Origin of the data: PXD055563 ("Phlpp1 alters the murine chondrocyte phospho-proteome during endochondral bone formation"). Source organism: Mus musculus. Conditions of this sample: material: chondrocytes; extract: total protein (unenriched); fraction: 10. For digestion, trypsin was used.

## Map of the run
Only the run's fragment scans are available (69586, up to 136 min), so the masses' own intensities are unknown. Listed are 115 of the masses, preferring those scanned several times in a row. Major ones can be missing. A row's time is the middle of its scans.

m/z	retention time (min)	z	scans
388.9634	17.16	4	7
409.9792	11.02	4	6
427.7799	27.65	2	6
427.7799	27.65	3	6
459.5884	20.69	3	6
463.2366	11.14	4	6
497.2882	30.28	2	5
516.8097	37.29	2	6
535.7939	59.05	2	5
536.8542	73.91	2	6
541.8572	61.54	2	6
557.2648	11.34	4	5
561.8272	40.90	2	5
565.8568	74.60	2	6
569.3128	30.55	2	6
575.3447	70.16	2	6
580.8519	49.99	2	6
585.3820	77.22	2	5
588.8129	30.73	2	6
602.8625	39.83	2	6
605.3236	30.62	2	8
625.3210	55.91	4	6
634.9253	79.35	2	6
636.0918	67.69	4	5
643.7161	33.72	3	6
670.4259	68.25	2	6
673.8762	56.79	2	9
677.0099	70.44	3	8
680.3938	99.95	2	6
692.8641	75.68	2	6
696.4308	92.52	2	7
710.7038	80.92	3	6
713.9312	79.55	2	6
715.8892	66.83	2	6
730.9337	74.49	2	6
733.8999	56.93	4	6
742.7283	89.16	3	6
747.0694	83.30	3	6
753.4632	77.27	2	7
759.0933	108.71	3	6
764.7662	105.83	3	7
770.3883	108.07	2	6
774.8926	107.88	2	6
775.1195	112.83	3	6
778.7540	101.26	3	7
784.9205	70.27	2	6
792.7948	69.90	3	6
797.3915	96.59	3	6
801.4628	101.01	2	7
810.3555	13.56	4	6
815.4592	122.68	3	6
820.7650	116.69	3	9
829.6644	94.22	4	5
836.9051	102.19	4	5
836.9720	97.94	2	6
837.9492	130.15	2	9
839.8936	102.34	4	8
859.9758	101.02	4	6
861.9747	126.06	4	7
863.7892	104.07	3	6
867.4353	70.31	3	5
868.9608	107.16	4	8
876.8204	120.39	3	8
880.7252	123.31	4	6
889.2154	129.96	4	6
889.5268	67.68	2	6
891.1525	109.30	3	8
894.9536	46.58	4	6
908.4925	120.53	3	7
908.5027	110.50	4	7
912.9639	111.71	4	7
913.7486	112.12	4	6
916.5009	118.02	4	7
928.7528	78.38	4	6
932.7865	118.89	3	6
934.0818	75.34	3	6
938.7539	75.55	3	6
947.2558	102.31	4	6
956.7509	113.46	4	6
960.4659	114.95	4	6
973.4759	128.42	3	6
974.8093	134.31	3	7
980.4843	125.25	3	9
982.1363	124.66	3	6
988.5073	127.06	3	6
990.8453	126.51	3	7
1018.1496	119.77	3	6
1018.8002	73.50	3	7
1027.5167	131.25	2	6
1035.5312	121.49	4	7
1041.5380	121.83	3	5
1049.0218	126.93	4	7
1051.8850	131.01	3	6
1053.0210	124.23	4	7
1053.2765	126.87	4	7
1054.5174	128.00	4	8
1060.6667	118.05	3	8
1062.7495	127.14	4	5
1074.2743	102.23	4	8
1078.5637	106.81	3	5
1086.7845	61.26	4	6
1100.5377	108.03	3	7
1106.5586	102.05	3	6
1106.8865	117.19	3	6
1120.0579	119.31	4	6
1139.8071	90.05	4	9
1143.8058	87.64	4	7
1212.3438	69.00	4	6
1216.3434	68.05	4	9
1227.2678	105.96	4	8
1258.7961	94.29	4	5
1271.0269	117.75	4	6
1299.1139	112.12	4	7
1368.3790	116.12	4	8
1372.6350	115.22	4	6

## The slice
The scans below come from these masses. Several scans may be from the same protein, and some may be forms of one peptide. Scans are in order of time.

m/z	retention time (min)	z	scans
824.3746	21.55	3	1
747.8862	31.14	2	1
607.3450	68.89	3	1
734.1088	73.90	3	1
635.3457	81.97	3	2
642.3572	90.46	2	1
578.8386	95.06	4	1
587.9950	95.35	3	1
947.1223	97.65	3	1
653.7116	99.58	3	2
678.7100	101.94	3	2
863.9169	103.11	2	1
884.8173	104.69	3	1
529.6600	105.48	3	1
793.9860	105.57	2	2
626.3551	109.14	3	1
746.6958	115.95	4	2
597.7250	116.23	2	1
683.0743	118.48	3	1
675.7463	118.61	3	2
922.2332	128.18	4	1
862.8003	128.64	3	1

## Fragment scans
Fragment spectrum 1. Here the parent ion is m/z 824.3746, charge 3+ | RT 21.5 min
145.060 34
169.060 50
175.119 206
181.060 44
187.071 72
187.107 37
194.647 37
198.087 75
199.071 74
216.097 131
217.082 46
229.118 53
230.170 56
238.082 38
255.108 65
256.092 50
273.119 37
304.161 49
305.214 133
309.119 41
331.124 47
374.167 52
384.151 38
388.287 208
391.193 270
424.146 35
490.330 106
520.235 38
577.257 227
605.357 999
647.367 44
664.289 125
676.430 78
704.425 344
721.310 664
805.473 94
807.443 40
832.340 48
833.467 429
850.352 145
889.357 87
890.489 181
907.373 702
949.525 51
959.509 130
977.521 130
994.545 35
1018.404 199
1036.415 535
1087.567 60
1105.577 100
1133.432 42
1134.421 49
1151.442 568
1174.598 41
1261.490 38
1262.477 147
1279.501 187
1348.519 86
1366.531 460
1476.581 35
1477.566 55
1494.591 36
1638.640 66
Interpreted peaks:
m/z 175.12: y(1) +R
m/z 304.16: y(2) +E
m/z 391.19: y(3) +S
m/z 520.24: y(4) +E
m/z 577.26: y(5) +G
m/z 664.29: y(6) +S
m/z 721.31: y(7) +G
m/z 850.35: y(8) +E
m/z 907.37: y(9) +G
m/z 1036.42: y(10) +E
m/z 1151.44: y(11) +D
m/z 1279.50: y(12) +Q
m/z 1366.53: y(13) +S
m/z 1494.59: y(14) +Q
m/z 1638.64: y(16) +GS
m/z 490.33: b(2) +K[TMTpro]G
m/z 605.36: b(3) +D
m/z 704.43: b(4) +V
m/z 833.47: b(5) +E
m/z 890.49: b(6) +G
m/z 977.52: b(7) +S
m/z 1105.58: b(8) +Q
m/z 374.17: y(3)-NH3
m/z 832.34: y(8)-H2O
m/z 889.36: y(9)-H2O
m/z 1018.40: y(10)-H2O
m/z 1133.43: y(11)-H2O
m/z 1134.42: y(11)-NH3
m/z 1261.49: y(12)-H2O
m/z 1262.48: y(12)-NH3
m/z 1348.52: y(13)-H2O
m/z 1476.58: y(14)-H2O
m/z 1477.57: y(14)-NH3
m/z 959.51: b(7)-H2O
m/z 1087.57: b(8)-H2O
m/z 1174.60: b(9)-H2O
m/z 676.43: a(4)
m/z 805.47: a(5)
m/z 949.53: a(7)
m/z 145.06: internal-GS
m/z 169.06: internal-EG-H2O
m/z 187.07: internal-EG
m/z 198.09: internal-SQ-H2O
m/z 199.07: internal-ES-H2O
m/z 216.10: internal-SQ
m/z 217.08: internal-ES
m/z 229.12: internal-VE
m/z 255.11: internal-GSQ-H2O
m/z 273.12: internal-GSQ
m/z 331.12: internal-SQD
m/z 305.21: whole tag
Rank 1: K[TMTpro]GDVEGSQSQDEGEGSGESER (0.99)
From: Structural maintenance of chromosomes protein 3 (Smc3, Q9CW03)

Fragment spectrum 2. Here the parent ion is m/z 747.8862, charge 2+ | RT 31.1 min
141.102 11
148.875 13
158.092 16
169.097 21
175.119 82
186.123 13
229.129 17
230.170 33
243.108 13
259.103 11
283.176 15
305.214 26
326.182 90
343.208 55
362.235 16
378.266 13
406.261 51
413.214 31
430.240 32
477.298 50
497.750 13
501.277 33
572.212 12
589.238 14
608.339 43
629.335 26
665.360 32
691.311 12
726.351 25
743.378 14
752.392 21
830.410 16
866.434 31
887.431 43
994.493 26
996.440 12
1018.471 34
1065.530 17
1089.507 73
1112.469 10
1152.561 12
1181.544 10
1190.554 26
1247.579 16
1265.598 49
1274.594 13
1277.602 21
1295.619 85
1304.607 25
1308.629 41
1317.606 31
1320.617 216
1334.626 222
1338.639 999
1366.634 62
Interpreted peaks:
m/z 175.12: y(1) +R
m/z 343.21: y(3) +PA
m/z 430.24: y(4) +S
m/z 501.28: y(5) +A
m/z 629.34: y(6) +Q
m/z 743.38: y(7) +N
m/z 830.41: y(8) +S
m/z 887.43: y(9) +G
m/z 1018.47: y(10) +M
m/z 1089.51: y(11) +A
m/z 406.26: b(1) +[TMTpro]-T
m/z 477.30: b(2) +A
m/z 608.34: b(3) +M
m/z 665.36: b(4) +G
m/z 752.39: b(5) +S
m/z 866.43: b(6) +N
m/z 994.49: b(7) +Q
m/z 1065.53: b(8) +A
m/z 1152.56: b(9) +S
m/z 158.09: y(1)-NH3
m/z 229.13: y(2)-NH3
m/z 326.18: y(3)-NH3
m/z 413.21: y(4)-NH3
m/z 726.35: y(7)-NH3
m/z 378.27: a(1)
m/z 259.10: internal-GSN
m/z 305.21: whole tag
Rank 1: [TMTpro]-TAMGSNQASPAR (0.99)
From: Protein Niban 1 (Niban1, Q3UW53)

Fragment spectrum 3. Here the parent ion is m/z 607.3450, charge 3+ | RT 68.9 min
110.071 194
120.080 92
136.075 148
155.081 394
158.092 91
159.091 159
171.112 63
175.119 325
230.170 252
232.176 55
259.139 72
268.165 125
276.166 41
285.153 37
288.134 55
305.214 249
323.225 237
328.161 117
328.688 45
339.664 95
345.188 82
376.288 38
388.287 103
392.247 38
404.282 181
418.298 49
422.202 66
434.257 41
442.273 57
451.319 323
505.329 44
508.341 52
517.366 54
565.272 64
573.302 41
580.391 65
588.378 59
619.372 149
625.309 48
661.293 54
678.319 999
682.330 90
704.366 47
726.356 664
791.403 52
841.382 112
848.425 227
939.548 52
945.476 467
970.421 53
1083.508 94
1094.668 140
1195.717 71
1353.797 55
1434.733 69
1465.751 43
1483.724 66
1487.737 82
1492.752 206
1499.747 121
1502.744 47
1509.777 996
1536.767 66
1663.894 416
Interpreted peaks:
m/z 175.12: y(1) +R
m/z 276.17: y(2) +T
m/z 625.31: y(4) +WY
m/z 726.36: y(5) +T
m/z 841.38: y(6) +D
m/z 970.42: y(7) +E
m/z 1083.51: y(8) +L
m/z 1094.67: b(4)
m/z 1195.72: b(5) +T
m/z 158.09: y(1)-NH3
m/z 259.14: y(2)-NH3
m/z 422.20: y(3)-NH3
m/z 136.08: imm Y
m/z 159.09: imm W
m/z 305.21: whole tag
Rank 1: [TMTpro]-K[TMTpro]LEDTWYTR (0.99)
From: Anoctamin-10 (Ano10, Q8BH79)

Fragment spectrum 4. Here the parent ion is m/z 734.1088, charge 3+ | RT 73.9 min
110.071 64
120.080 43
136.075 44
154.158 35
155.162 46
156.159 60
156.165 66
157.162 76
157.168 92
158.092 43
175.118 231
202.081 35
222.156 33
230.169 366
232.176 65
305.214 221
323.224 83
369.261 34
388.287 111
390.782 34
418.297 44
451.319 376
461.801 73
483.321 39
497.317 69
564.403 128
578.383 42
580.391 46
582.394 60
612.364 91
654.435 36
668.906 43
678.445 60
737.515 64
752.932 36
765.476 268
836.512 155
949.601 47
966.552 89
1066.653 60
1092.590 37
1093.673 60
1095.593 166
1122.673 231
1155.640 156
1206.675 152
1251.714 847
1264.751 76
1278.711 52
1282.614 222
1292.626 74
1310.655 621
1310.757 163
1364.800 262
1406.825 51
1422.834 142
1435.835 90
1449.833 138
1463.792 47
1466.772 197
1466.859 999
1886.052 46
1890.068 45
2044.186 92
Interpreted peaks:
m/z 451.32: y(1) +K[TMTpro]
m/z 564.40: y(2) +L
m/z 678.45: y(3) +N
m/z 765.48: y(4) +S
m/z 836.51: y(5) +A
m/z 949.60: y(6) +L
m/z 1278.71: y(9) +AEE
m/z 1463.79: y(11) +AN
m/z 737.52: b(1) +[TMTpro]-K[TMTpro]
m/z 369.26: b(1)++
m/z 461.80: b(3)++ +AN
m/z 497.32: b(4)++ +A
m/z 1122.67: b(5) +E
m/z 1251.71: b(6) +E
m/z 1364.80: b(7) +L
m/z 1435.84: b(8) +A
m/z 752.93: b(9)-H2O++
m/z 305.21: whole tag
Rank 1: [TMTpro]-K[TMTpro]ANAEELASNLK[TMTpro] (0.99)
From: ATP-dependent RNA helicase DDX42 (Ddx42, Q810A7)

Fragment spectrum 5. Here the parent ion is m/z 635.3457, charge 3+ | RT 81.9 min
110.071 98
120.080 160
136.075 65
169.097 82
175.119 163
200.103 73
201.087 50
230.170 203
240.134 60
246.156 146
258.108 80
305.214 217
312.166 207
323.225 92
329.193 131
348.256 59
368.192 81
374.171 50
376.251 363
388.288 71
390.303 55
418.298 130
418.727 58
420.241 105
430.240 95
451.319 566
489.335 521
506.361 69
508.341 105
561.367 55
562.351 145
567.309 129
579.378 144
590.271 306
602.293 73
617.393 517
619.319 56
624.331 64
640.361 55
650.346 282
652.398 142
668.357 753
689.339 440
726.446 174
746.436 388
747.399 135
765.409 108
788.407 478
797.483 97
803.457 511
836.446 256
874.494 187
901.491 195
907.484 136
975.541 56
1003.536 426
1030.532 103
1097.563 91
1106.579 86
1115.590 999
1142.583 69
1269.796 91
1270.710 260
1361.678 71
Interpreted peaks:
m/z 175.12: y(1) +R
m/z 329.19: y(3) +PG
m/z 430.24: y(4) +T
m/z 590.27: y(5) +C[Carbamidomethyl]
m/z 689.34: y(6) +V
m/z 788.41: y(7) +V
m/z 901.49: y(8) +I
m/z 1030.53: y(9) +E
m/z 376.25: b(1) +[TMTpro]-A
m/z 489.34: b(2) +L
m/z 617.39: b(3) +Q
m/z 746.44: b(4) +E
m/z 803.46: b(5) +G
m/z 874.49: b(6) +A
m/z 1003.54: b(7) +E
m/z 312.17: y(3)-NH3
m/z 348.26: a(1)
m/z 975.54: a(7)
m/z 201.09: internal-AE
m/z 258.11: internal-QE
m/z 305.21: whole tag
Rank 1: [TMTpro]-ALQEGAEIVVC[Carbamidomethyl]TPGR (0.99)
From: ATP-dependent RNA helicase DDX42 (Ddx42, Q810A7)
Probably co-isolated: [TMTpro]-DFTPAAQAAFQK[TMTpro] (3+), giving y(1) 451.32, b(2) 567.31, y(2) 579.38, b(3) 668.36, y(3) 726.45, b(4) 765.41, y(4) 797.48, b(5) 836.45, b(6) 907.48, b(8) 1106.58

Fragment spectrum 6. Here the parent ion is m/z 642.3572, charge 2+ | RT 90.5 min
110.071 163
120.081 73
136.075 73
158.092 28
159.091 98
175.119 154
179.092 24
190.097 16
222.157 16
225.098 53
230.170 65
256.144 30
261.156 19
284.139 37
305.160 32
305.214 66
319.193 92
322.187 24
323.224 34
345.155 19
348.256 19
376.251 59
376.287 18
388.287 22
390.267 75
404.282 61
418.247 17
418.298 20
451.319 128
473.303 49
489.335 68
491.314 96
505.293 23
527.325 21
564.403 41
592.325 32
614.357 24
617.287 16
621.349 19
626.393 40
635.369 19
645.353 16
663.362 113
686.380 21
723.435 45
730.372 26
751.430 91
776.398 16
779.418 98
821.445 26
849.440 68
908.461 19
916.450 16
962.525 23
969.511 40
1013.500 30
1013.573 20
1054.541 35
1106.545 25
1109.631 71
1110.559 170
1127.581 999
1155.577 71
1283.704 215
Interpreted peaks:
m/z 175.12: y(1) +R
m/z 322.19: y(2) +F
m/z 621.35: y(4) +WL
m/z 779.42: y(6) +SA
m/z 908.46: y(7) +E
m/z 376.25: b(1) +[TMTpro]-A
m/z 505.29: b(2) +E
m/z 592.33: b(3) +S
m/z 663.36: b(4) +A
m/z 849.44: b(5) +W
m/z 962.53: b(6) +L
m/z 158.09: y(1)-NH3
m/z 305.16: y(2)-NH3
m/z 418.25: y(3)-NH3
m/z 645.35: b(4)-H2O
m/z 348.26: a(1)
m/z 635.37: a(4)
m/z 821.45: a(5)
m/z 1283.70: parent
m/z 345.16: internal-SAW
m/z 120.08: imm F
m/z 159.09: imm W
m/z 305.21: whole tag
Rank 1: [TMTpro]-AESAWLFR (0.99)
From: Sodium/hydrogen exchanger 6 (Slc9a6, A1L3P4)

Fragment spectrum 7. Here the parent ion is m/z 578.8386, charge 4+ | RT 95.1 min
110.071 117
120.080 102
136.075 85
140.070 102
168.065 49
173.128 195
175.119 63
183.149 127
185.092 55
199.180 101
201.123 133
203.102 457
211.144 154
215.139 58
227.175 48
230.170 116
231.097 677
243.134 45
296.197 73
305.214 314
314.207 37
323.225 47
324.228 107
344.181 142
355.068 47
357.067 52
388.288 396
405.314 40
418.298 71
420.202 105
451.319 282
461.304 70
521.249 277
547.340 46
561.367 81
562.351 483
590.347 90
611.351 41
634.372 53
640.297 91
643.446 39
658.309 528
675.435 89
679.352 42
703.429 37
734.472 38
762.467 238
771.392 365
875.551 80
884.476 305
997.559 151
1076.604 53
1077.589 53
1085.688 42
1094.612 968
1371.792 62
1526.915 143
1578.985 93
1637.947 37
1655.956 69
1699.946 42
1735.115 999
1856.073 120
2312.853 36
Interpreted peaks:
m/z 175.12: y(1) +R
m/z 420.20: y(4) +GMG
m/z 521.25: y(5) +T
m/z 658.31: y(6) +H
m/z 771.39: y(7) +L
m/z 884.48: y(8) +L
m/z 997.56: y(9) +L
m/z 1094.61: y(10) +P
m/z 1526.92: y(11) +K[TMTpro]
m/z 1655.96: y(12) +E
m/z 590.35: y(13)+++ +L
m/z 1856.07: y(14) +S
m/z 231.10: b(2) +TE
m/z 344.18: b(3) +I
m/z 640.30: y(6)-H2O
m/z 1076.60: y(10)-H2O
m/z 1077.59: y(10)-NH3
m/z 1637.95: y(12)-H2O
m/z 762.47: b(11)-H2O++
m/z 203.10: a(2)
m/z 173.13: internal-LS-CO
m/z 183.15: internal-PL-CO
m/z 199.18: internal-IL-CO
m/z 201.12: internal-LS
m/z 211.14: internal-PL
m/z 215.14: internal-EI-CO
m/z 227.18: internal-IL
m/z 243.13: internal-EI
m/z 296.20: internal-ILS-H2O
m/z 314.21: internal-ILS
m/z 324.23: internal-PLL
m/z 562.35: internal-EK[TMTpro]
m/z 643.45: internal-K[TMTpro]PL
m/z 675.44: internal-LEK[TMTpro]
m/z 110.07: imm H
m/z 305.21: whole tag
Rank 1: TEILSLEK[TMTpro]PLLLHTGMGR (0.99)
From: NIF3-like protein 1 (Nif3l1, Q9EQ80)

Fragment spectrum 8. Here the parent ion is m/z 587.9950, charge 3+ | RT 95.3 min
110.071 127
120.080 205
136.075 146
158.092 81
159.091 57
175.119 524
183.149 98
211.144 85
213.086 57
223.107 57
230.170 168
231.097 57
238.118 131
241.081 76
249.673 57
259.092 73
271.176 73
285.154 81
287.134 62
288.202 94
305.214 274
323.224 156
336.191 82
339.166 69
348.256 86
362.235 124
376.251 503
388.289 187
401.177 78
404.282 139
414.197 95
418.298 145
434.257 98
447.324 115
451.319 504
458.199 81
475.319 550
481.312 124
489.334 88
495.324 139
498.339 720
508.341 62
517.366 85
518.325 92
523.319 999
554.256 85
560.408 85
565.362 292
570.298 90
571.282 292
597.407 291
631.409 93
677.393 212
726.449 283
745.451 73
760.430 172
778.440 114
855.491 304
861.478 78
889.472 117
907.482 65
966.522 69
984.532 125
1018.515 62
Interpreted peaks:
m/z 175.12: y(1) +R
m/z 288.20: y(2) +L
m/z 498.34: y(4) +PI
m/z 249.67: y(4)++
m/z 597.41: y(5) +V
m/z 726.45: y(6) +E
m/z 855.49: y(7) +E
m/z 984.53: y(8) +E
m/z 376.25: b(1) +[TMTpro]-A
m/z 523.32: b(2) +F
m/z 677.39: b(4) +PG
m/z 778.44: b(5) +T
m/z 907.48: b(6) +E
m/z 158.09: y(1)-NH3
m/z 271.18: y(2)-NH3
m/z 481.31: y(4)-NH3
m/z 966.52: y(8)-H2O
m/z 760.43: b(5)-H2O
m/z 889.47: b(6)-H2O
m/z 1018.52: b(7)-H2O
m/z 348.26: a(1)
m/z 495.32: a(2)
m/z 183.15: internal-PI-CO
m/z 211.14: internal-PI
m/z 213.09: internal-TE-H2O
m/z 231.10: internal-TE
m/z 241.08: internal-EE-H2O
m/z 259.09: internal-EE
m/z 120.08: imm F
m/z 305.21: whole tag
Rank 1: [TMTpro]-AFPGTEEEVPILR (0.99)
From: Nesprin-1 (Syne1, Q6ZWR6)

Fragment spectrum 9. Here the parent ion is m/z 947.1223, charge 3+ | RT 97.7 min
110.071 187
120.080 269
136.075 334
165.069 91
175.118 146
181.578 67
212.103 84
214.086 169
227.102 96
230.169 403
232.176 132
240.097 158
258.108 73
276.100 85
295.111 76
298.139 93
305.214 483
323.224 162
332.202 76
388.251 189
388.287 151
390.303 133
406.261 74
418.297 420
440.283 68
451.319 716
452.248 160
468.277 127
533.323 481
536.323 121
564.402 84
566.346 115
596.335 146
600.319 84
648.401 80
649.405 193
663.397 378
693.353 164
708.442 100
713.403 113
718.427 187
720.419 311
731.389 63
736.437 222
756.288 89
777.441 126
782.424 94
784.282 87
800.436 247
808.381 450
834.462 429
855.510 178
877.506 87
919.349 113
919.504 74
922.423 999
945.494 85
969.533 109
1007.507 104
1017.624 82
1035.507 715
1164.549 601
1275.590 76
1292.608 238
Interpreted peaks:
m/z 451.32: y(1) +K[TMTpro]
m/z 566.35: y(2) +D
m/z 663.40: y(3) +P
m/z 332.20: y(3)++
m/z 720.42: y(4) +G
m/z 777.44: y(5) +G
m/z 834.46: y(6) +G
m/z 418.30: b(1) +[TMTpro]-I
m/z 533.32: b(2) +D
m/z 693.35: b(3) +C[Carbamidomethyl]
m/z 808.38: b(4) +D
m/z 922.42: b(5) +N
m/z 1035.51: b(6) +L
m/z 1164.55: b(7) +E
m/z 1292.61: b(8) +Q
m/z 945.49: y(7)-NH3
m/z 1275.59: b(8)-NH3
m/z 390.30: a(1)
m/z 1007.51: a(6)
m/z 212.10: internal-GGP
m/z 240.10: internal-EQ-H2O
m/z 258.11: internal-EQ
m/z 276.10: internal-M[Oxidation]Q
m/z 295.11: internal-FM[Oxidation]
m/z 120.08: imm F
m/z 136.08: imm Y
m/z 305.21: whole tag
Rank 1: [TMTpro]-IDC[Carbamidomethyl]DNLEQYFM[Oxidation]QQGGGPDK[TMTpro] (0.99)
From: ATP-dependent RNA helicase DDX1 (Ddx1, Q91VR5)

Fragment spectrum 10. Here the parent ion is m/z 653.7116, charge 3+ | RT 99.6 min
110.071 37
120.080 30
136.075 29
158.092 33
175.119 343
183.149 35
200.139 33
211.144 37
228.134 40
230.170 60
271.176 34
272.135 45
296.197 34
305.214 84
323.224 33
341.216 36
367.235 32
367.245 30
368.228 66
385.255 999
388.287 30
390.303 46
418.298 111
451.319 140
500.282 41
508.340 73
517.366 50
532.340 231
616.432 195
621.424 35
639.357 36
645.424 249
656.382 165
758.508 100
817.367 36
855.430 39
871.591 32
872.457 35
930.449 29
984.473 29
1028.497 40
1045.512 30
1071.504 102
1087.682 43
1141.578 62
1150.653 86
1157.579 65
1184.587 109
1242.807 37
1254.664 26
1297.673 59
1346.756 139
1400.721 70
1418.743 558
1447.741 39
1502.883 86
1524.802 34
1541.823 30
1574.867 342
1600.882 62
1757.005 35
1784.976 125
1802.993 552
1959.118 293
Interpreted peaks:
m/z 175.12: y(1) +R
m/z 385.26: y(3) +PL
m/z 500.28: y(4) +D
m/z 656.38: y(5) +R
m/z 872.46: y(7) +TD
m/z 1541.82: y(13)
m/z 418.30: b(1) +[TMTpro]-I
m/z 532.34: b(2) +N
m/z 645.42: b(3) +I
m/z 758.51: b(4) +I
m/z 871.59: b(5) +L
m/z 1574.87: b(11)
m/z 158.09: y(1)-NH3
m/z 271.18: y(2)-NH3
m/z 367.25: y(3)-H2O
m/z 368.23: y(3)-NH3
m/z 639.36: y(5)-NH3
m/z 855.43: y(7)-NH3
m/z 984.47: y(8)-NH3
m/z 1071.50: y(9)-NH3
m/z 1184.59: y(10)-NH3
m/z 1297.67: y(11)-NH3
m/z 1524.80: y(13)-NH3
m/z 390.30: a(1)
m/z 1959.12: parent
m/z 183.15: internal-PL-CO
m/z 200.14: internal-NI-CO
m/z 211.14: internal-PL
m/z 228.13: internal-NI
m/z 272.14: internal-DR
m/z 341.22: internal-NII
m/z 305.21: whole tag
Rank 1: [TMTpro]-INIILSETDRDPLR (0.99)
From: NIF3-like protein 1 (Nif3l1, Q9EQ80)

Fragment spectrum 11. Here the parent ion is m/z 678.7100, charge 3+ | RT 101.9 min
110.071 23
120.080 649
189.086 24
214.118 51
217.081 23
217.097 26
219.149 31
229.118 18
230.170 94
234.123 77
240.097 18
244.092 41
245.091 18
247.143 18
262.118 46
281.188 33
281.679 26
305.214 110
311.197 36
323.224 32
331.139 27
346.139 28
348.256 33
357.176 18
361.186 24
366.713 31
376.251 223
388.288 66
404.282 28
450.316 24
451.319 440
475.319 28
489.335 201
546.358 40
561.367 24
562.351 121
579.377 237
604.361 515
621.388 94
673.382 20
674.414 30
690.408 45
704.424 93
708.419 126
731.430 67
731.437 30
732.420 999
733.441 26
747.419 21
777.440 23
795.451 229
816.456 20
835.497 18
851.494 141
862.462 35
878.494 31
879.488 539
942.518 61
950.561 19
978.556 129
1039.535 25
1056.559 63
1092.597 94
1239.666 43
Interpreted peaks:
m/z 451.32: y(1) +K[TMTpro]
m/z 579.38: y(2) +Q
m/z 708.42: y(3) +E
m/z 795.45: y(4) +S
m/z 942.52: y(5) +F
m/z 1056.56: y(6) +N
m/z 376.25: b(1) +[TMTpro]-A
m/z 489.34: b(2) +L
m/z 604.36: b(3) +D
m/z 732.42: b(4) +Q
m/z 879.49: b(5) +F
m/z 978.56: b(6) +V
m/z 1092.60: b(7) +N
m/z 1239.67: b(8) +F
m/z 561.37: y(2)-H2O
m/z 562.35: y(2)-NH3
m/z 281.68: y(2)-NH3++
m/z 690.41: y(3)-H2O
m/z 777.44: y(4)-H2O
m/z 1039.54: y(6)-NH3
m/z 862.46: b(5)-NH3
m/z 348.26: a(1)
m/z 704.42: a(4)
m/z 851.49: a(5)
m/z 950.56: a(6)
m/z 189.09: internal-SE-CO
m/z 214.12: internal-VN
m/z 217.08: internal-SE
m/z 219.15: internal-FV-CO
m/z 229.12: internal-LD
m/z 234.12: internal-NF-CO
m/z 244.09: internal-DQ
m/z 247.14: internal-FV
m/z 262.12: internal-NF
m/z 357.18: internal-LDQ
m/z 361.19: internal-FVN
m/z 120.08: imm F
m/z 305.21: whole tag
Rank 1: [TMTpro]-ALDQFVNFSEQK[TMTpro] (0.99)
From: Structural maintenance of chromosomes protein 3 (Smc3, Q9CW03)

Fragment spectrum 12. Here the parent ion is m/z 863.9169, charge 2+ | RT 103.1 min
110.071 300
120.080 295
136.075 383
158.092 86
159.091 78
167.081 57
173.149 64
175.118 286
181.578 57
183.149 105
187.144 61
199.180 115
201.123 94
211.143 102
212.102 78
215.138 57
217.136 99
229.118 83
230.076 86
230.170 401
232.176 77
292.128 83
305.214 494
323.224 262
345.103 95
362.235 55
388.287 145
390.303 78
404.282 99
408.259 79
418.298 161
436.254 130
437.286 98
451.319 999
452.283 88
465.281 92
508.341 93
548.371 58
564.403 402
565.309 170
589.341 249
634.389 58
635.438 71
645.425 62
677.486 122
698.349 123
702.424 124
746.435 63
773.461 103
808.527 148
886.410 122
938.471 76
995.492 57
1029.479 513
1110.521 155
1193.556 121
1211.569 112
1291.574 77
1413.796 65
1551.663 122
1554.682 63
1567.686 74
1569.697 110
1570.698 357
Interpreted peaks:
m/z 175.12: y(1) +R
m/z 565.31: y(4) +YQV
m/z 1029.48: y(8)
m/z 1291.57: y(10) +FD
m/z 436.25: b(1) +[TMTpro]-M
m/z 698.35: b(3) +FD
m/z 886.41: b(5) +MG
m/z 158.09: y(1)-NH3
m/z 408.26: a(1)
m/z 120.08: imm F
m/z 136.08: imm Y
m/z 305.21: whole tag
Rank 1: [TMTpro]-MFDMGFEYQVR (0.99)
From: ATP-dependent RNA helicase DDX42 (Ddx42, Q810A7)

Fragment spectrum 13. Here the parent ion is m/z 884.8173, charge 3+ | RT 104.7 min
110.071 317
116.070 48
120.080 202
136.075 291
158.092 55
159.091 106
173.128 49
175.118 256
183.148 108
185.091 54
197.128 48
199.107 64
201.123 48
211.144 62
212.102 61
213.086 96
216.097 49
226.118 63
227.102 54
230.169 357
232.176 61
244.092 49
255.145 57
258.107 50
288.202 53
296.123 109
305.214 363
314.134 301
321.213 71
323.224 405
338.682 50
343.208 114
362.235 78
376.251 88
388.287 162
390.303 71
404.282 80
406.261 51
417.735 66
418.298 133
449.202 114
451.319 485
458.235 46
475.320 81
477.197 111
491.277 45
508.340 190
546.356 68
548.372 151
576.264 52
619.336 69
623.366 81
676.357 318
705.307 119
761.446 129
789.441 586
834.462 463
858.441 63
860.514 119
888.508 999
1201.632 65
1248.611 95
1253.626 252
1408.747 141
Interpreted peaks:
m/z 451.32: y(1) +K[TMTpro]
m/z 508.34: y(2) +G
m/z 623.37: y(3) +D
m/z 834.46: y(5) +PN
m/z 417.74: y(5)++
m/z 362.24: b(1) +[TMTpro]-G
m/z 491.28: b(2) +E
m/z 619.34: b(3) +Q
m/z 676.36: b(4) +G
m/z 789.44: b(5) +L
m/z 888.51: b(6) +V
m/z 1201.63: b(9) +PTD
m/z 761.45: a(5)
m/z 860.51: a(6)
m/z 296.12: internal-PTD-H2O
m/z 314.13: internal-PTD
m/z 477.20: internal-PTDY
m/z 576.26: internal-PTDYV
m/z 705.31: internal-PTDYVE
m/z 136.08: imm Y
m/z 305.21: whole tag
Rank 1: [TMTpro]-GEQGLVPTDYVEILPNDGK[TMTpro] (0.99)
From: Sorting nexin-9 (Snx9, Q91VH2)

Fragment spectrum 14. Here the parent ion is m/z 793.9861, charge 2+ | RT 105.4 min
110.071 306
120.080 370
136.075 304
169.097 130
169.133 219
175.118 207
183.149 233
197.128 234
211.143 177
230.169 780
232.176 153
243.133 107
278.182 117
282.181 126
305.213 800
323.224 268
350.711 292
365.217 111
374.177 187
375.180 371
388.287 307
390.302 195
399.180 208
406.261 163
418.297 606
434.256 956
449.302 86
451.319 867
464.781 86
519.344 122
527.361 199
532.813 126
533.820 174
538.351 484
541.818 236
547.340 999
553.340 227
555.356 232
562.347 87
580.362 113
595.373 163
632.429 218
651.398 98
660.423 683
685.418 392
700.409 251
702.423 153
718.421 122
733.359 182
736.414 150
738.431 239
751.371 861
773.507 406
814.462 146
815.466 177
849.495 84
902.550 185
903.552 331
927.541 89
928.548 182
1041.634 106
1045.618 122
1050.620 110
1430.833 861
Interpreted peaks:
m/z 451.32: y(1) +K[TMTpro]
m/z 538.35: y(2) +S
m/z 685.42: y(3) +F
m/z 814.46: y(4) +E
m/z 927.54: y(5) +L
m/z 434.26: b(1) +[TMTpro]-E
m/z 547.34: b(2) +L
m/z 660.42: b(3) +I
m/z 773.51: b(4) +L
m/z 902.55: b(5) +E
m/z 406.26: a(1)
m/z 519.34: a(2)
m/z 632.43: a(3)
m/z 120.08: imm F
m/z 305.21: whole tag
Rank 1: [TMTpro]-ELILEFSK[TMTpro] (0.99)
From: Epidermal growth factor receptor (Egfr, Q01279)

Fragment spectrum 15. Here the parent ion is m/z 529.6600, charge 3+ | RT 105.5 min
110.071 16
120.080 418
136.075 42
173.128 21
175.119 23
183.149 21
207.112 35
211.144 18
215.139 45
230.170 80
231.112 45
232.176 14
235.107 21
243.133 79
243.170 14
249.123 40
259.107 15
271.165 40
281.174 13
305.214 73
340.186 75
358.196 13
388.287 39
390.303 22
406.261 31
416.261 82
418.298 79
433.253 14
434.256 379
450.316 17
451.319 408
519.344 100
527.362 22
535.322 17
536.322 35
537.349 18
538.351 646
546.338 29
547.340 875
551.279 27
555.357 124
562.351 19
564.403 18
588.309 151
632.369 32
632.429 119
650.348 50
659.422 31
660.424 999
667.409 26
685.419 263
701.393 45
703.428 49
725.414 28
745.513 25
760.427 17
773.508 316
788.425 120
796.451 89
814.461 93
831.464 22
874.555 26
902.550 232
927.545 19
Same neutral mass as scan 14, in a different charge state and at about the same time. Shared peaks include that scan's b(3), b(4), b(5), y(1), y(2), y(3), y(4) and y(5).
Interpreted peaks:
m/z 451.32: y(1) +K[TMTpro]
m/z 538.35: y(2) +S
m/z 685.42: y(3) +F
m/z 814.46: y(4) +E
m/z 927.55: y(5) +L
m/z 434.26: b(1) +[TMTpro]-E
m/z 547.34: b(2) +L
m/z 660.42: b(3) +I
m/z 773.51: b(4) +L
m/z 902.55: b(5) +E
m/z 667.41: y(3)-H2O
m/z 796.45: y(4)-H2O
m/z 406.26: a(1)
m/z 519.34: a(2)
m/z 632.43: a(3)
m/z 745.51: a(4)
m/z 874.56: a(5)
m/z 207.11: internal-FS-CO
m/z 215.14: internal-LE-CO
m/z 235.11: internal-FS
m/z 243.13: internal-LE
m/z 120.08: imm F
m/z 305.21: whole tag
Rank 1: [TMTpro]-ELILEFSK[TMTpro] (0.99)
From: Epidermal growth factor receptor (Egfr, Q01279)

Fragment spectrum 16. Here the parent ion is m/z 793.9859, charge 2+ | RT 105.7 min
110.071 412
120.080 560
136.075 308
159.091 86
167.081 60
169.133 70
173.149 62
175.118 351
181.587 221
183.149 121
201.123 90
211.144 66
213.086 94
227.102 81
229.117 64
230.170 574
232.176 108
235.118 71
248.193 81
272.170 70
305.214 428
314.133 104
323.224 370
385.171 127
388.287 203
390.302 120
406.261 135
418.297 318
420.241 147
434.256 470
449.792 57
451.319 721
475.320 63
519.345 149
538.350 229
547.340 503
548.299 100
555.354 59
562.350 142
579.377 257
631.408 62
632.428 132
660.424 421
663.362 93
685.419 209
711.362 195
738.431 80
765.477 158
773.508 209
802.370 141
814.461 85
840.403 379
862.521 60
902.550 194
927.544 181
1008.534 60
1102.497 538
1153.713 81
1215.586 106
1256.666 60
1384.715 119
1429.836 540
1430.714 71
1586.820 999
Same precursor as scan 14 and at about the same time. The peaks in common include that scan's b(3), b(4), b(5), y(1), y(2), y(3), y(4) and y(5).
Interpreted peaks:
m/z 451.32: y(1) +K[TMTpro]
m/z 538.35: y(2) +S
m/z 685.42: y(3) +F
m/z 814.46: y(4) +E
m/z 927.54: y(5) +L
m/z 1153.71: y(7) +LI
m/z 434.26: b(1) +[TMTpro]-E
m/z 547.34: b(2) +L
m/z 660.42: b(3) +I
m/z 773.51: b(4) +L
m/z 902.55: b(5) +E
m/z 406.26: a(1)
m/z 519.35: a(2)
m/z 632.43: a(3)
m/z 120.08: imm F
m/z 305.21: whole tag
Rank 1: [TMTpro]-ELILEFSK[TMTpro] (0.99)
From: Epidermal growth factor receptor (Egfr, Q01279)

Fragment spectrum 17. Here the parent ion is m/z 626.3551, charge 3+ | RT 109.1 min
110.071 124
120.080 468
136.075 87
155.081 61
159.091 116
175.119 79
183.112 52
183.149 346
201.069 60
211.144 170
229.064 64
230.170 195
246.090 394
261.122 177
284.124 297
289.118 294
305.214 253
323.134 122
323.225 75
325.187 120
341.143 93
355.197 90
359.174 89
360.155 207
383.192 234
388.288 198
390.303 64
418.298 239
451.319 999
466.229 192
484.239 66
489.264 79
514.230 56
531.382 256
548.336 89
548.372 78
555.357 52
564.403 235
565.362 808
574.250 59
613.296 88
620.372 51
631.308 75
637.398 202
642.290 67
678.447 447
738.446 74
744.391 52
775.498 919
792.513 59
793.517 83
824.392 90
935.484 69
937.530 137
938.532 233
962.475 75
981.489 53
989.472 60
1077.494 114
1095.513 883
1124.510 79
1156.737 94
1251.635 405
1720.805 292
Interpreted peaks:
m/z 451.32: y(1) +K[TMTpro]
m/z 565.36: y(2) +N
m/z 678.45: y(3) +L
m/z 775.50: y(4) +P
m/z 246.09: b(2) +MN
m/z 359.17: b(3) +L
m/z 642.29: b(6) +PGE
m/z 989.47: b(9) +VTF
m/z 548.34: y(2)-NH3
m/z 229.06: b(2)-NH3
m/z 824.39: b(8)-H2O
m/z 284.12: internal-PGE
m/z 325.19: internal-NLP
m/z 383.19: internal-PGEV
m/z 484.24: internal-PGEVT
m/z 631.31: internal-PGEVTF
m/z 120.08: imm F
m/z 305.21: whole tag
Rank 1: MNLPGEVTFLPLNK[TMTpro] (0.99)
From: Structural maintenance of chromosomes protein 3 (Smc3, Q9CW03)

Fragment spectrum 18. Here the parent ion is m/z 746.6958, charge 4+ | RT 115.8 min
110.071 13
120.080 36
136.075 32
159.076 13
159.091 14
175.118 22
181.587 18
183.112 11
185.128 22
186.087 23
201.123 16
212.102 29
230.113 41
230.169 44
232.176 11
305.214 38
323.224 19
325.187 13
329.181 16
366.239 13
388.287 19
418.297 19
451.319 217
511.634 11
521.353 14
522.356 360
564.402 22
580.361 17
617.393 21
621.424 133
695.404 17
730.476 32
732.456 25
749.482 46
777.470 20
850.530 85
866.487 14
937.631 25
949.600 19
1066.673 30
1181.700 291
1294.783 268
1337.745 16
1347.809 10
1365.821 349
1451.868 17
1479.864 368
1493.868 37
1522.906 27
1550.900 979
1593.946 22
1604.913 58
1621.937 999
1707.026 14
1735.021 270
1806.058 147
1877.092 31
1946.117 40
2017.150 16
Interpreted peaks:
m/z 451.32: y(1) +K[TMTpro]
m/z 522.36: y(2) +A
m/z 621.42: y(3) +V
m/z 749.48: y(4) +Q
m/z 850.53: y(5) +T
m/z 949.60: y(6) +V
m/z 937.63: b(3) +[TMTpro]-SK[TMTpro]L
m/z 1066.67: b(4) +E
m/z 1181.70: b(5) +D
m/z 1294.78: b(6) +I
m/z 1365.82: b(7) +A
m/z 1479.86: b(8) +N
m/z 1550.90: b(9) +A
m/z 1621.94: b(10) +A
m/z 1735.02: b(11) +L
m/z 1806.06: b(12) +A
m/z 1877.09: b(13) +A
m/z 732.46: y(4)-NH3
m/z 1347.81: b(7)-H2O
m/z 1604.91: b(10)-NH3
m/z 1946.12: b(14)-H2O
m/z 2017.15: b(15)-H2O
m/z 1451.87: a(8)
m/z 1522.91: a(9)
m/z 1593.95: a(10)
m/z 1707.03: a(11)
m/z 159.08: internal-AS
m/z 183.11: internal-VT-H2O
m/z 185.13: internal-IA
m/z 186.09: internal-AN
m/z 201.12: internal-VT
m/z 212.10: internal-TQ-H2O
m/z 230.11: internal-TQ
m/z 329.18: internal-VTQ
m/z 305.21: whole tag
Rank 1: [TMTpro]-SK[TMTpro]LEDIANAALAASAVTQVAK[TMTpro] (0.99)
From: Sec1 family domain-containing protein 1 (Scfd1, Q8BRF7)

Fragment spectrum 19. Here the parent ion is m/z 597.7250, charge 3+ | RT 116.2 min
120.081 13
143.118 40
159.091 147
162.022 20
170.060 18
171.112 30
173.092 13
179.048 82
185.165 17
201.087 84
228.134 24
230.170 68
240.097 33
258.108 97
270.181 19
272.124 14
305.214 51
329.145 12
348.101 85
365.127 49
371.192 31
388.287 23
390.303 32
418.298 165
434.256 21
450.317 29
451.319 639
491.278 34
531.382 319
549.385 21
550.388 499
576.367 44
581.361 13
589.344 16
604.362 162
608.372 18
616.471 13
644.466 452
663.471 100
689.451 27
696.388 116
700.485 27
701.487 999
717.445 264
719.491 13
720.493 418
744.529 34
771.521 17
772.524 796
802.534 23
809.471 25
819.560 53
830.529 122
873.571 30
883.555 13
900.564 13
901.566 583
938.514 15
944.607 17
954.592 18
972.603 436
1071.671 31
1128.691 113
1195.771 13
Interpreted peaks:
m/z 451.32: y(1) +K[TMTpro]
m/z 550.39: y(2) +V
m/z 663.47: y(3) +L
m/z 720.49: y(4) +G
m/z 819.56: y(5) +V
m/z 418.30: b(1) +[TMTpro]-L
m/z 531.38: b(2) +L
m/z 644.47: b(3) +L
m/z 701.49: b(4) +G
m/z 772.52: b(5) +A
m/z 901.57: b(6) +E
m/z 972.60: b(7) +A
m/z 1071.67: b(8) +V
m/z 1128.69: b(9) +G
m/z 802.53: y(5)-NH3
m/z 873.57: y(6)-NH3
m/z 883.56: b(6)-H2O
m/z 954.59: b(7)-H2O
m/z 390.30: a(1)
m/z 616.47: a(3)
m/z 744.53: a(5)
m/z 944.61: a(7)
m/z 143.12: internal-LG-CO
m/z 171.11: internal-LG
m/z 173.09: internal-AE-CO
m/z 201.09: internal-AE
m/z 228.13: internal-AVG
m/z 240.10: internal-GAE-H2O
m/z 258.11: internal-GAE
m/z 270.18: internal-VGL
m/z 272.12: internal-AEA
m/z 329.15: internal-GAEA
m/z 371.19: internal-LGAE
m/z 305.21: whole tag
Rank 1: [TMTpro]-LLLGAEAVGLVK[TMTpro] (0.99)
From: Anoctamin-10 (Ano10, Q8BH79)

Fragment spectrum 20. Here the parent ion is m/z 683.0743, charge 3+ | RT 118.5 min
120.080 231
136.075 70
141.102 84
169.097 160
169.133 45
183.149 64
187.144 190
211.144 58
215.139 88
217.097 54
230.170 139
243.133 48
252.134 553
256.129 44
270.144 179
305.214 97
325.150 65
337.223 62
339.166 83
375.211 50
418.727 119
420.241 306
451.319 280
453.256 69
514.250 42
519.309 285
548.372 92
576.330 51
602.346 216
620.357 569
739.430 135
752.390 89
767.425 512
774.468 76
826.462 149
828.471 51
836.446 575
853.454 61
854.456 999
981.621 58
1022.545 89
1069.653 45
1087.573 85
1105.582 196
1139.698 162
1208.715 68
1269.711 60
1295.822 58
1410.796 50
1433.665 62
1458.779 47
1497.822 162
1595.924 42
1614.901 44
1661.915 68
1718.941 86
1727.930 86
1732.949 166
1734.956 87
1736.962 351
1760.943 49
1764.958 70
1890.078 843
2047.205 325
Interpreted peaks: no assignments
Rank 1: unassigned

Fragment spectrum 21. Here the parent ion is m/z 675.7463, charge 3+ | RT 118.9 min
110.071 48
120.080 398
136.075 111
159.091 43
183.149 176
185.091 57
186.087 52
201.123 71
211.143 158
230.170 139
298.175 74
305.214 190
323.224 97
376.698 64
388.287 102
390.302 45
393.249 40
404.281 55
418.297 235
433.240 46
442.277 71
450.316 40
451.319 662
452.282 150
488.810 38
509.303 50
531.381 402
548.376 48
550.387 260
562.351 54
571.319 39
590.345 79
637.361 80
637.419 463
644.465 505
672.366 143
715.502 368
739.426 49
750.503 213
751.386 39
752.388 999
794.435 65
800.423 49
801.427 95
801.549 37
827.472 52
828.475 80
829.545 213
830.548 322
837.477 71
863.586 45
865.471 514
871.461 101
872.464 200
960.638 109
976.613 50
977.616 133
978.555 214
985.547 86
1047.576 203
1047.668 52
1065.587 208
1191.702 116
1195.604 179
Interpreted peaks:
m/z 451.32: y(1) +K[TMTpro]
m/z 550.39: y(2) +V
m/z 637.42: y(3) +S
m/z 750.50: y(4) +L
m/z 863.59: y(5) +L
m/z 960.64: y(6) +P
m/z 1047.67: y(7) +S
m/z 452.28: b(1) +[TMTpro]-F
m/z 509.30: b(2) +G
m/z 637.36: b(3) +Q
m/z 752.39: b(4) +D
m/z 865.47: b(5) +I
m/z 978.56: b(6) +I
m/z 1065.59: b(7) +S
m/z 1047.58: b(7)-H2O
m/z 837.48: a(5)
m/z 183.15: internal-PL-CO
m/z 185.09: internal-SP
m/z 186.09: internal-GQ
m/z 201.12: internal-IS
m/z 211.14: internal-PL
m/z 298.18: internal-ISP
m/z 120.08: imm F
m/z 305.21: whole tag
Rank 1: [TMTpro]-FGQDIISPLLSVK[TMTpro] (0.99)
From: Sec1 family domain-containing protein 1 (Scfd1, Q8BRF7)

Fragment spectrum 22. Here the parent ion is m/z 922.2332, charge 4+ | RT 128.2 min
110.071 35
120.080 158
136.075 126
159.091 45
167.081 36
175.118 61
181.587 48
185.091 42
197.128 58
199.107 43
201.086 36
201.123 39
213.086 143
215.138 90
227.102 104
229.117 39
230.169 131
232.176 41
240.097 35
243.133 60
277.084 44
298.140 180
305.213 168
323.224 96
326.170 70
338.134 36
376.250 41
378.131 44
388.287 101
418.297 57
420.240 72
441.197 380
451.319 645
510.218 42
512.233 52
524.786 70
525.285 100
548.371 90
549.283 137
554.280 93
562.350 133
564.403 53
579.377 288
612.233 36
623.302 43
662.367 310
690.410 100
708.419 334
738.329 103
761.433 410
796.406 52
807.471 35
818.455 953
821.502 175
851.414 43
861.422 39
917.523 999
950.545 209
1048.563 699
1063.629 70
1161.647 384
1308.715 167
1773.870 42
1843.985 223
Interpreted peaks:
m/z 451.32: y(1) +K[TMTpro]
m/z 579.38: y(2) +Q
m/z 708.42: y(3) +E
m/z 821.50: y(4) +I
m/z 950.55: y(5) +E
m/z 1063.63: y(6) +I
m/z 420.24: b(1) +[TMTpro]-D
m/z 549.28: b(2) +E
m/z 662.37: b(3) +L
m/z 761.43: b(4) +V
m/z 818.46: b(5) +G
m/z 917.52: b(6) +V
m/z 1048.56: b(7) +M
m/z 1161.65: b(8) +I
m/z 1308.72: b(9) +F
m/z 562.35: y(2)-NH3
m/z 690.41: y(3)-H2O
m/z 185.09: internal-PD-CO
m/z 199.11: internal-EP-CO
m/z 201.09: internal-EA
m/z 201.12: internal-DL-CO
m/z 213.09: internal-PD
m/z 215.14: internal-EL-CO
m/z 227.10: internal-EP
m/z 229.12: internal-DL
m/z 243.13: internal-EL
m/z 277.08: internal-M[Oxidation]E
m/z 298.14: internal-PEA
m/z 326.17: internal-PDL
m/z 378.13: internal-TM[Oxidation]E
m/z 441.20: internal-PDLD
m/z 510.22: internal-PEAPD
m/z 554.28: internal-PDLDL
m/z 623.30: internal-PEAPDL
m/z 120.08: imm F
m/z 305.21: whole tag
Rank 1: [TMTpro]-DELVGVMIFSTM[Oxidation]EPEAPDLDLIEIEQK[TMTpro] (0.99)
From: Sorting nexin-9 (Snx9, Q91VH2)

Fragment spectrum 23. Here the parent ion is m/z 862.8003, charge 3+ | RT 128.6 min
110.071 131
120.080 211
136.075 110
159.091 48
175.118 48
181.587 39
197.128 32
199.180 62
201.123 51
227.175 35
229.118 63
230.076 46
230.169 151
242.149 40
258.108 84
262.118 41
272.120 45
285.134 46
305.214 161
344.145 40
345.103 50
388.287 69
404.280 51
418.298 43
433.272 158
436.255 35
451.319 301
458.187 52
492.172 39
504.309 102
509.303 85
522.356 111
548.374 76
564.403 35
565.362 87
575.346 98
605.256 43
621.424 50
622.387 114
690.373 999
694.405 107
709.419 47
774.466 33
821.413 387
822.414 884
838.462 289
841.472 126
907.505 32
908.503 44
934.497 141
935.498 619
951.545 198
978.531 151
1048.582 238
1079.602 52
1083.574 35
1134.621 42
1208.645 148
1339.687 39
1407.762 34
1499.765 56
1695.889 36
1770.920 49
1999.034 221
Interpreted peaks:
m/z 451.32: y(1) +K[TMTpro]
m/z 565.36: y(2) +N
m/z 694.41: y(3) +E
m/z 841.47: y(4) +F
m/z 978.53: y(5) +H
m/z 1134.62: y(7) +GV
m/z 509.30: b(2) +[TMTpro]-GF
m/z 622.39: b(3) +L
m/z 709.42: b(4) +S
m/z 838.46: b(5) +E
m/z 951.55: b(6) +L
m/z 1079.60: b(7) +Q
m/z 1208.65: b(8) +E
m/z 1339.69: b(9) +M
m/z 110.07: imm H
m/z 120.08: imm F
m/z 305.21: whole tag
Rank 1: [TMTpro]-GFLSELQEMLGVHFENK[TMTpro] (0.99)
From: NIF3-like protein 1 (Nif3l1, Q9EQ80)

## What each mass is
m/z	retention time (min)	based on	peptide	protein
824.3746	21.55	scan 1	K[TMTpro]GDVEGSQSQDEGEGSGESER	Smc3
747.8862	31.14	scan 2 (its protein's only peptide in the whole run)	[TMTpro]-TAMGSNQASPAR	Niban1 (rests on one peptide)
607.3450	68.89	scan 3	[TMTpro]-K[TMTpro]LEDTWYTR	Ano10
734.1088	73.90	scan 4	[TMTpro]-K[TMTpro]ANAEELASNLK[TMTpro]	Ddx42
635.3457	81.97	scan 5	[TMTpro]-ALQEGAEIVVC[Carbamidomethyl]TPGR	Ddx42
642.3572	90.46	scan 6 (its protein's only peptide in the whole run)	[TMTpro]-AESAWLFR	Slc9a6 (rests on one peptide)
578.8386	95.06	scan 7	TEILSLEK[TMTpro]PLLLHTGMGR	Nif3l1
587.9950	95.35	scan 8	[TMTpro]-AFPGTEEEVPILR	Syne1
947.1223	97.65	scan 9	[TMTpro]-IDC[Carbamidomethyl]DNLEQYFM[Oxidation]QQGGGPDK[TMTpro]	Ddx1
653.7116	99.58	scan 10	[TMTpro]-INIILSETDRDPLR	Nif3l1
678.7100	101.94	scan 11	[TMTpro]-ALDQFVNFSEQK[TMTpro]	Smc3
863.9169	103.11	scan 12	[TMTpro]-MFDMGFEYQVR	Ddx42
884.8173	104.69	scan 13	[TMTpro]-GEQGLVPTDYVEILPNDGK[TMTpro]	Snx9
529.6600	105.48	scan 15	[TMTpro]-ELILEFSK[TMTpro]	Egfr
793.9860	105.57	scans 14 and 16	[TMTpro]-ELILEFSK[TMTpro]	Egfr
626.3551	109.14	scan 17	MNLPGEVTFLPLNK[TMTpro]	Smc3
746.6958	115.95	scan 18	[TMTpro]-SK[TMTpro]LEDIANAALAASAVTQVAK[TMTpro]	Scfd1
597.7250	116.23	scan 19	[TMTpro]-LLLGAEAVGLVK[TMTpro]	Ano10
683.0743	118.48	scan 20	no label	-
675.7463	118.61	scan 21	[TMTpro]-FGQDIISPLLSVK[TMTpro]	Scfd1
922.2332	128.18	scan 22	[TMTpro]-DELVGVMIFSTM[Oxidation]EPEAPDLDLIEIEQK[TMTpro]	Snx9
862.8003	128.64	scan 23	[TMTpro]-GFLSELQEMLGVHFENK[TMTpro]	Nif3l1

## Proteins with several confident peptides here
- Scans 1, 11 and 17: 3 peptides of Structural maintenance of chromosomes protein 3 (Smc3, Q9CW03). These scans cover residues 579-592, 986-997 and 1059-1079 of its 1217 residues.
- Scans 3 and 19: 2 peptides of Anoctamin-10 (Ano10, Q8BH79). These scans cover residues 79-90 and 181-189 of its 659 residues.
- Scans 4, 5 and 12: 3 peptides of ATP-dependent RNA helicase DDX42 (Ddx42, Q810A7). These scans cover residues 372-386, 412-422 and 508-519 of its 929 residues.
- Scans 7, 10 and 23: 3 peptides of NIF3-like protein 1 (Nif3l1, Q9EQ80). These scans cover residues 234-251 and 344-374 of its 376 residues.
- Scans 13 and 22: 2 peptides of Sorting nexin-9 (Snx9, Q91VH2). These scans cover residues 47-65 and 372-398 of its 595 residues.
- Scans 18 and 21: 2 peptides of Sec1 family domain-containing protein 1 (Scfd1, Q8BRF7). These scans cover residues 48-60 and 122-142 of its 639 residues.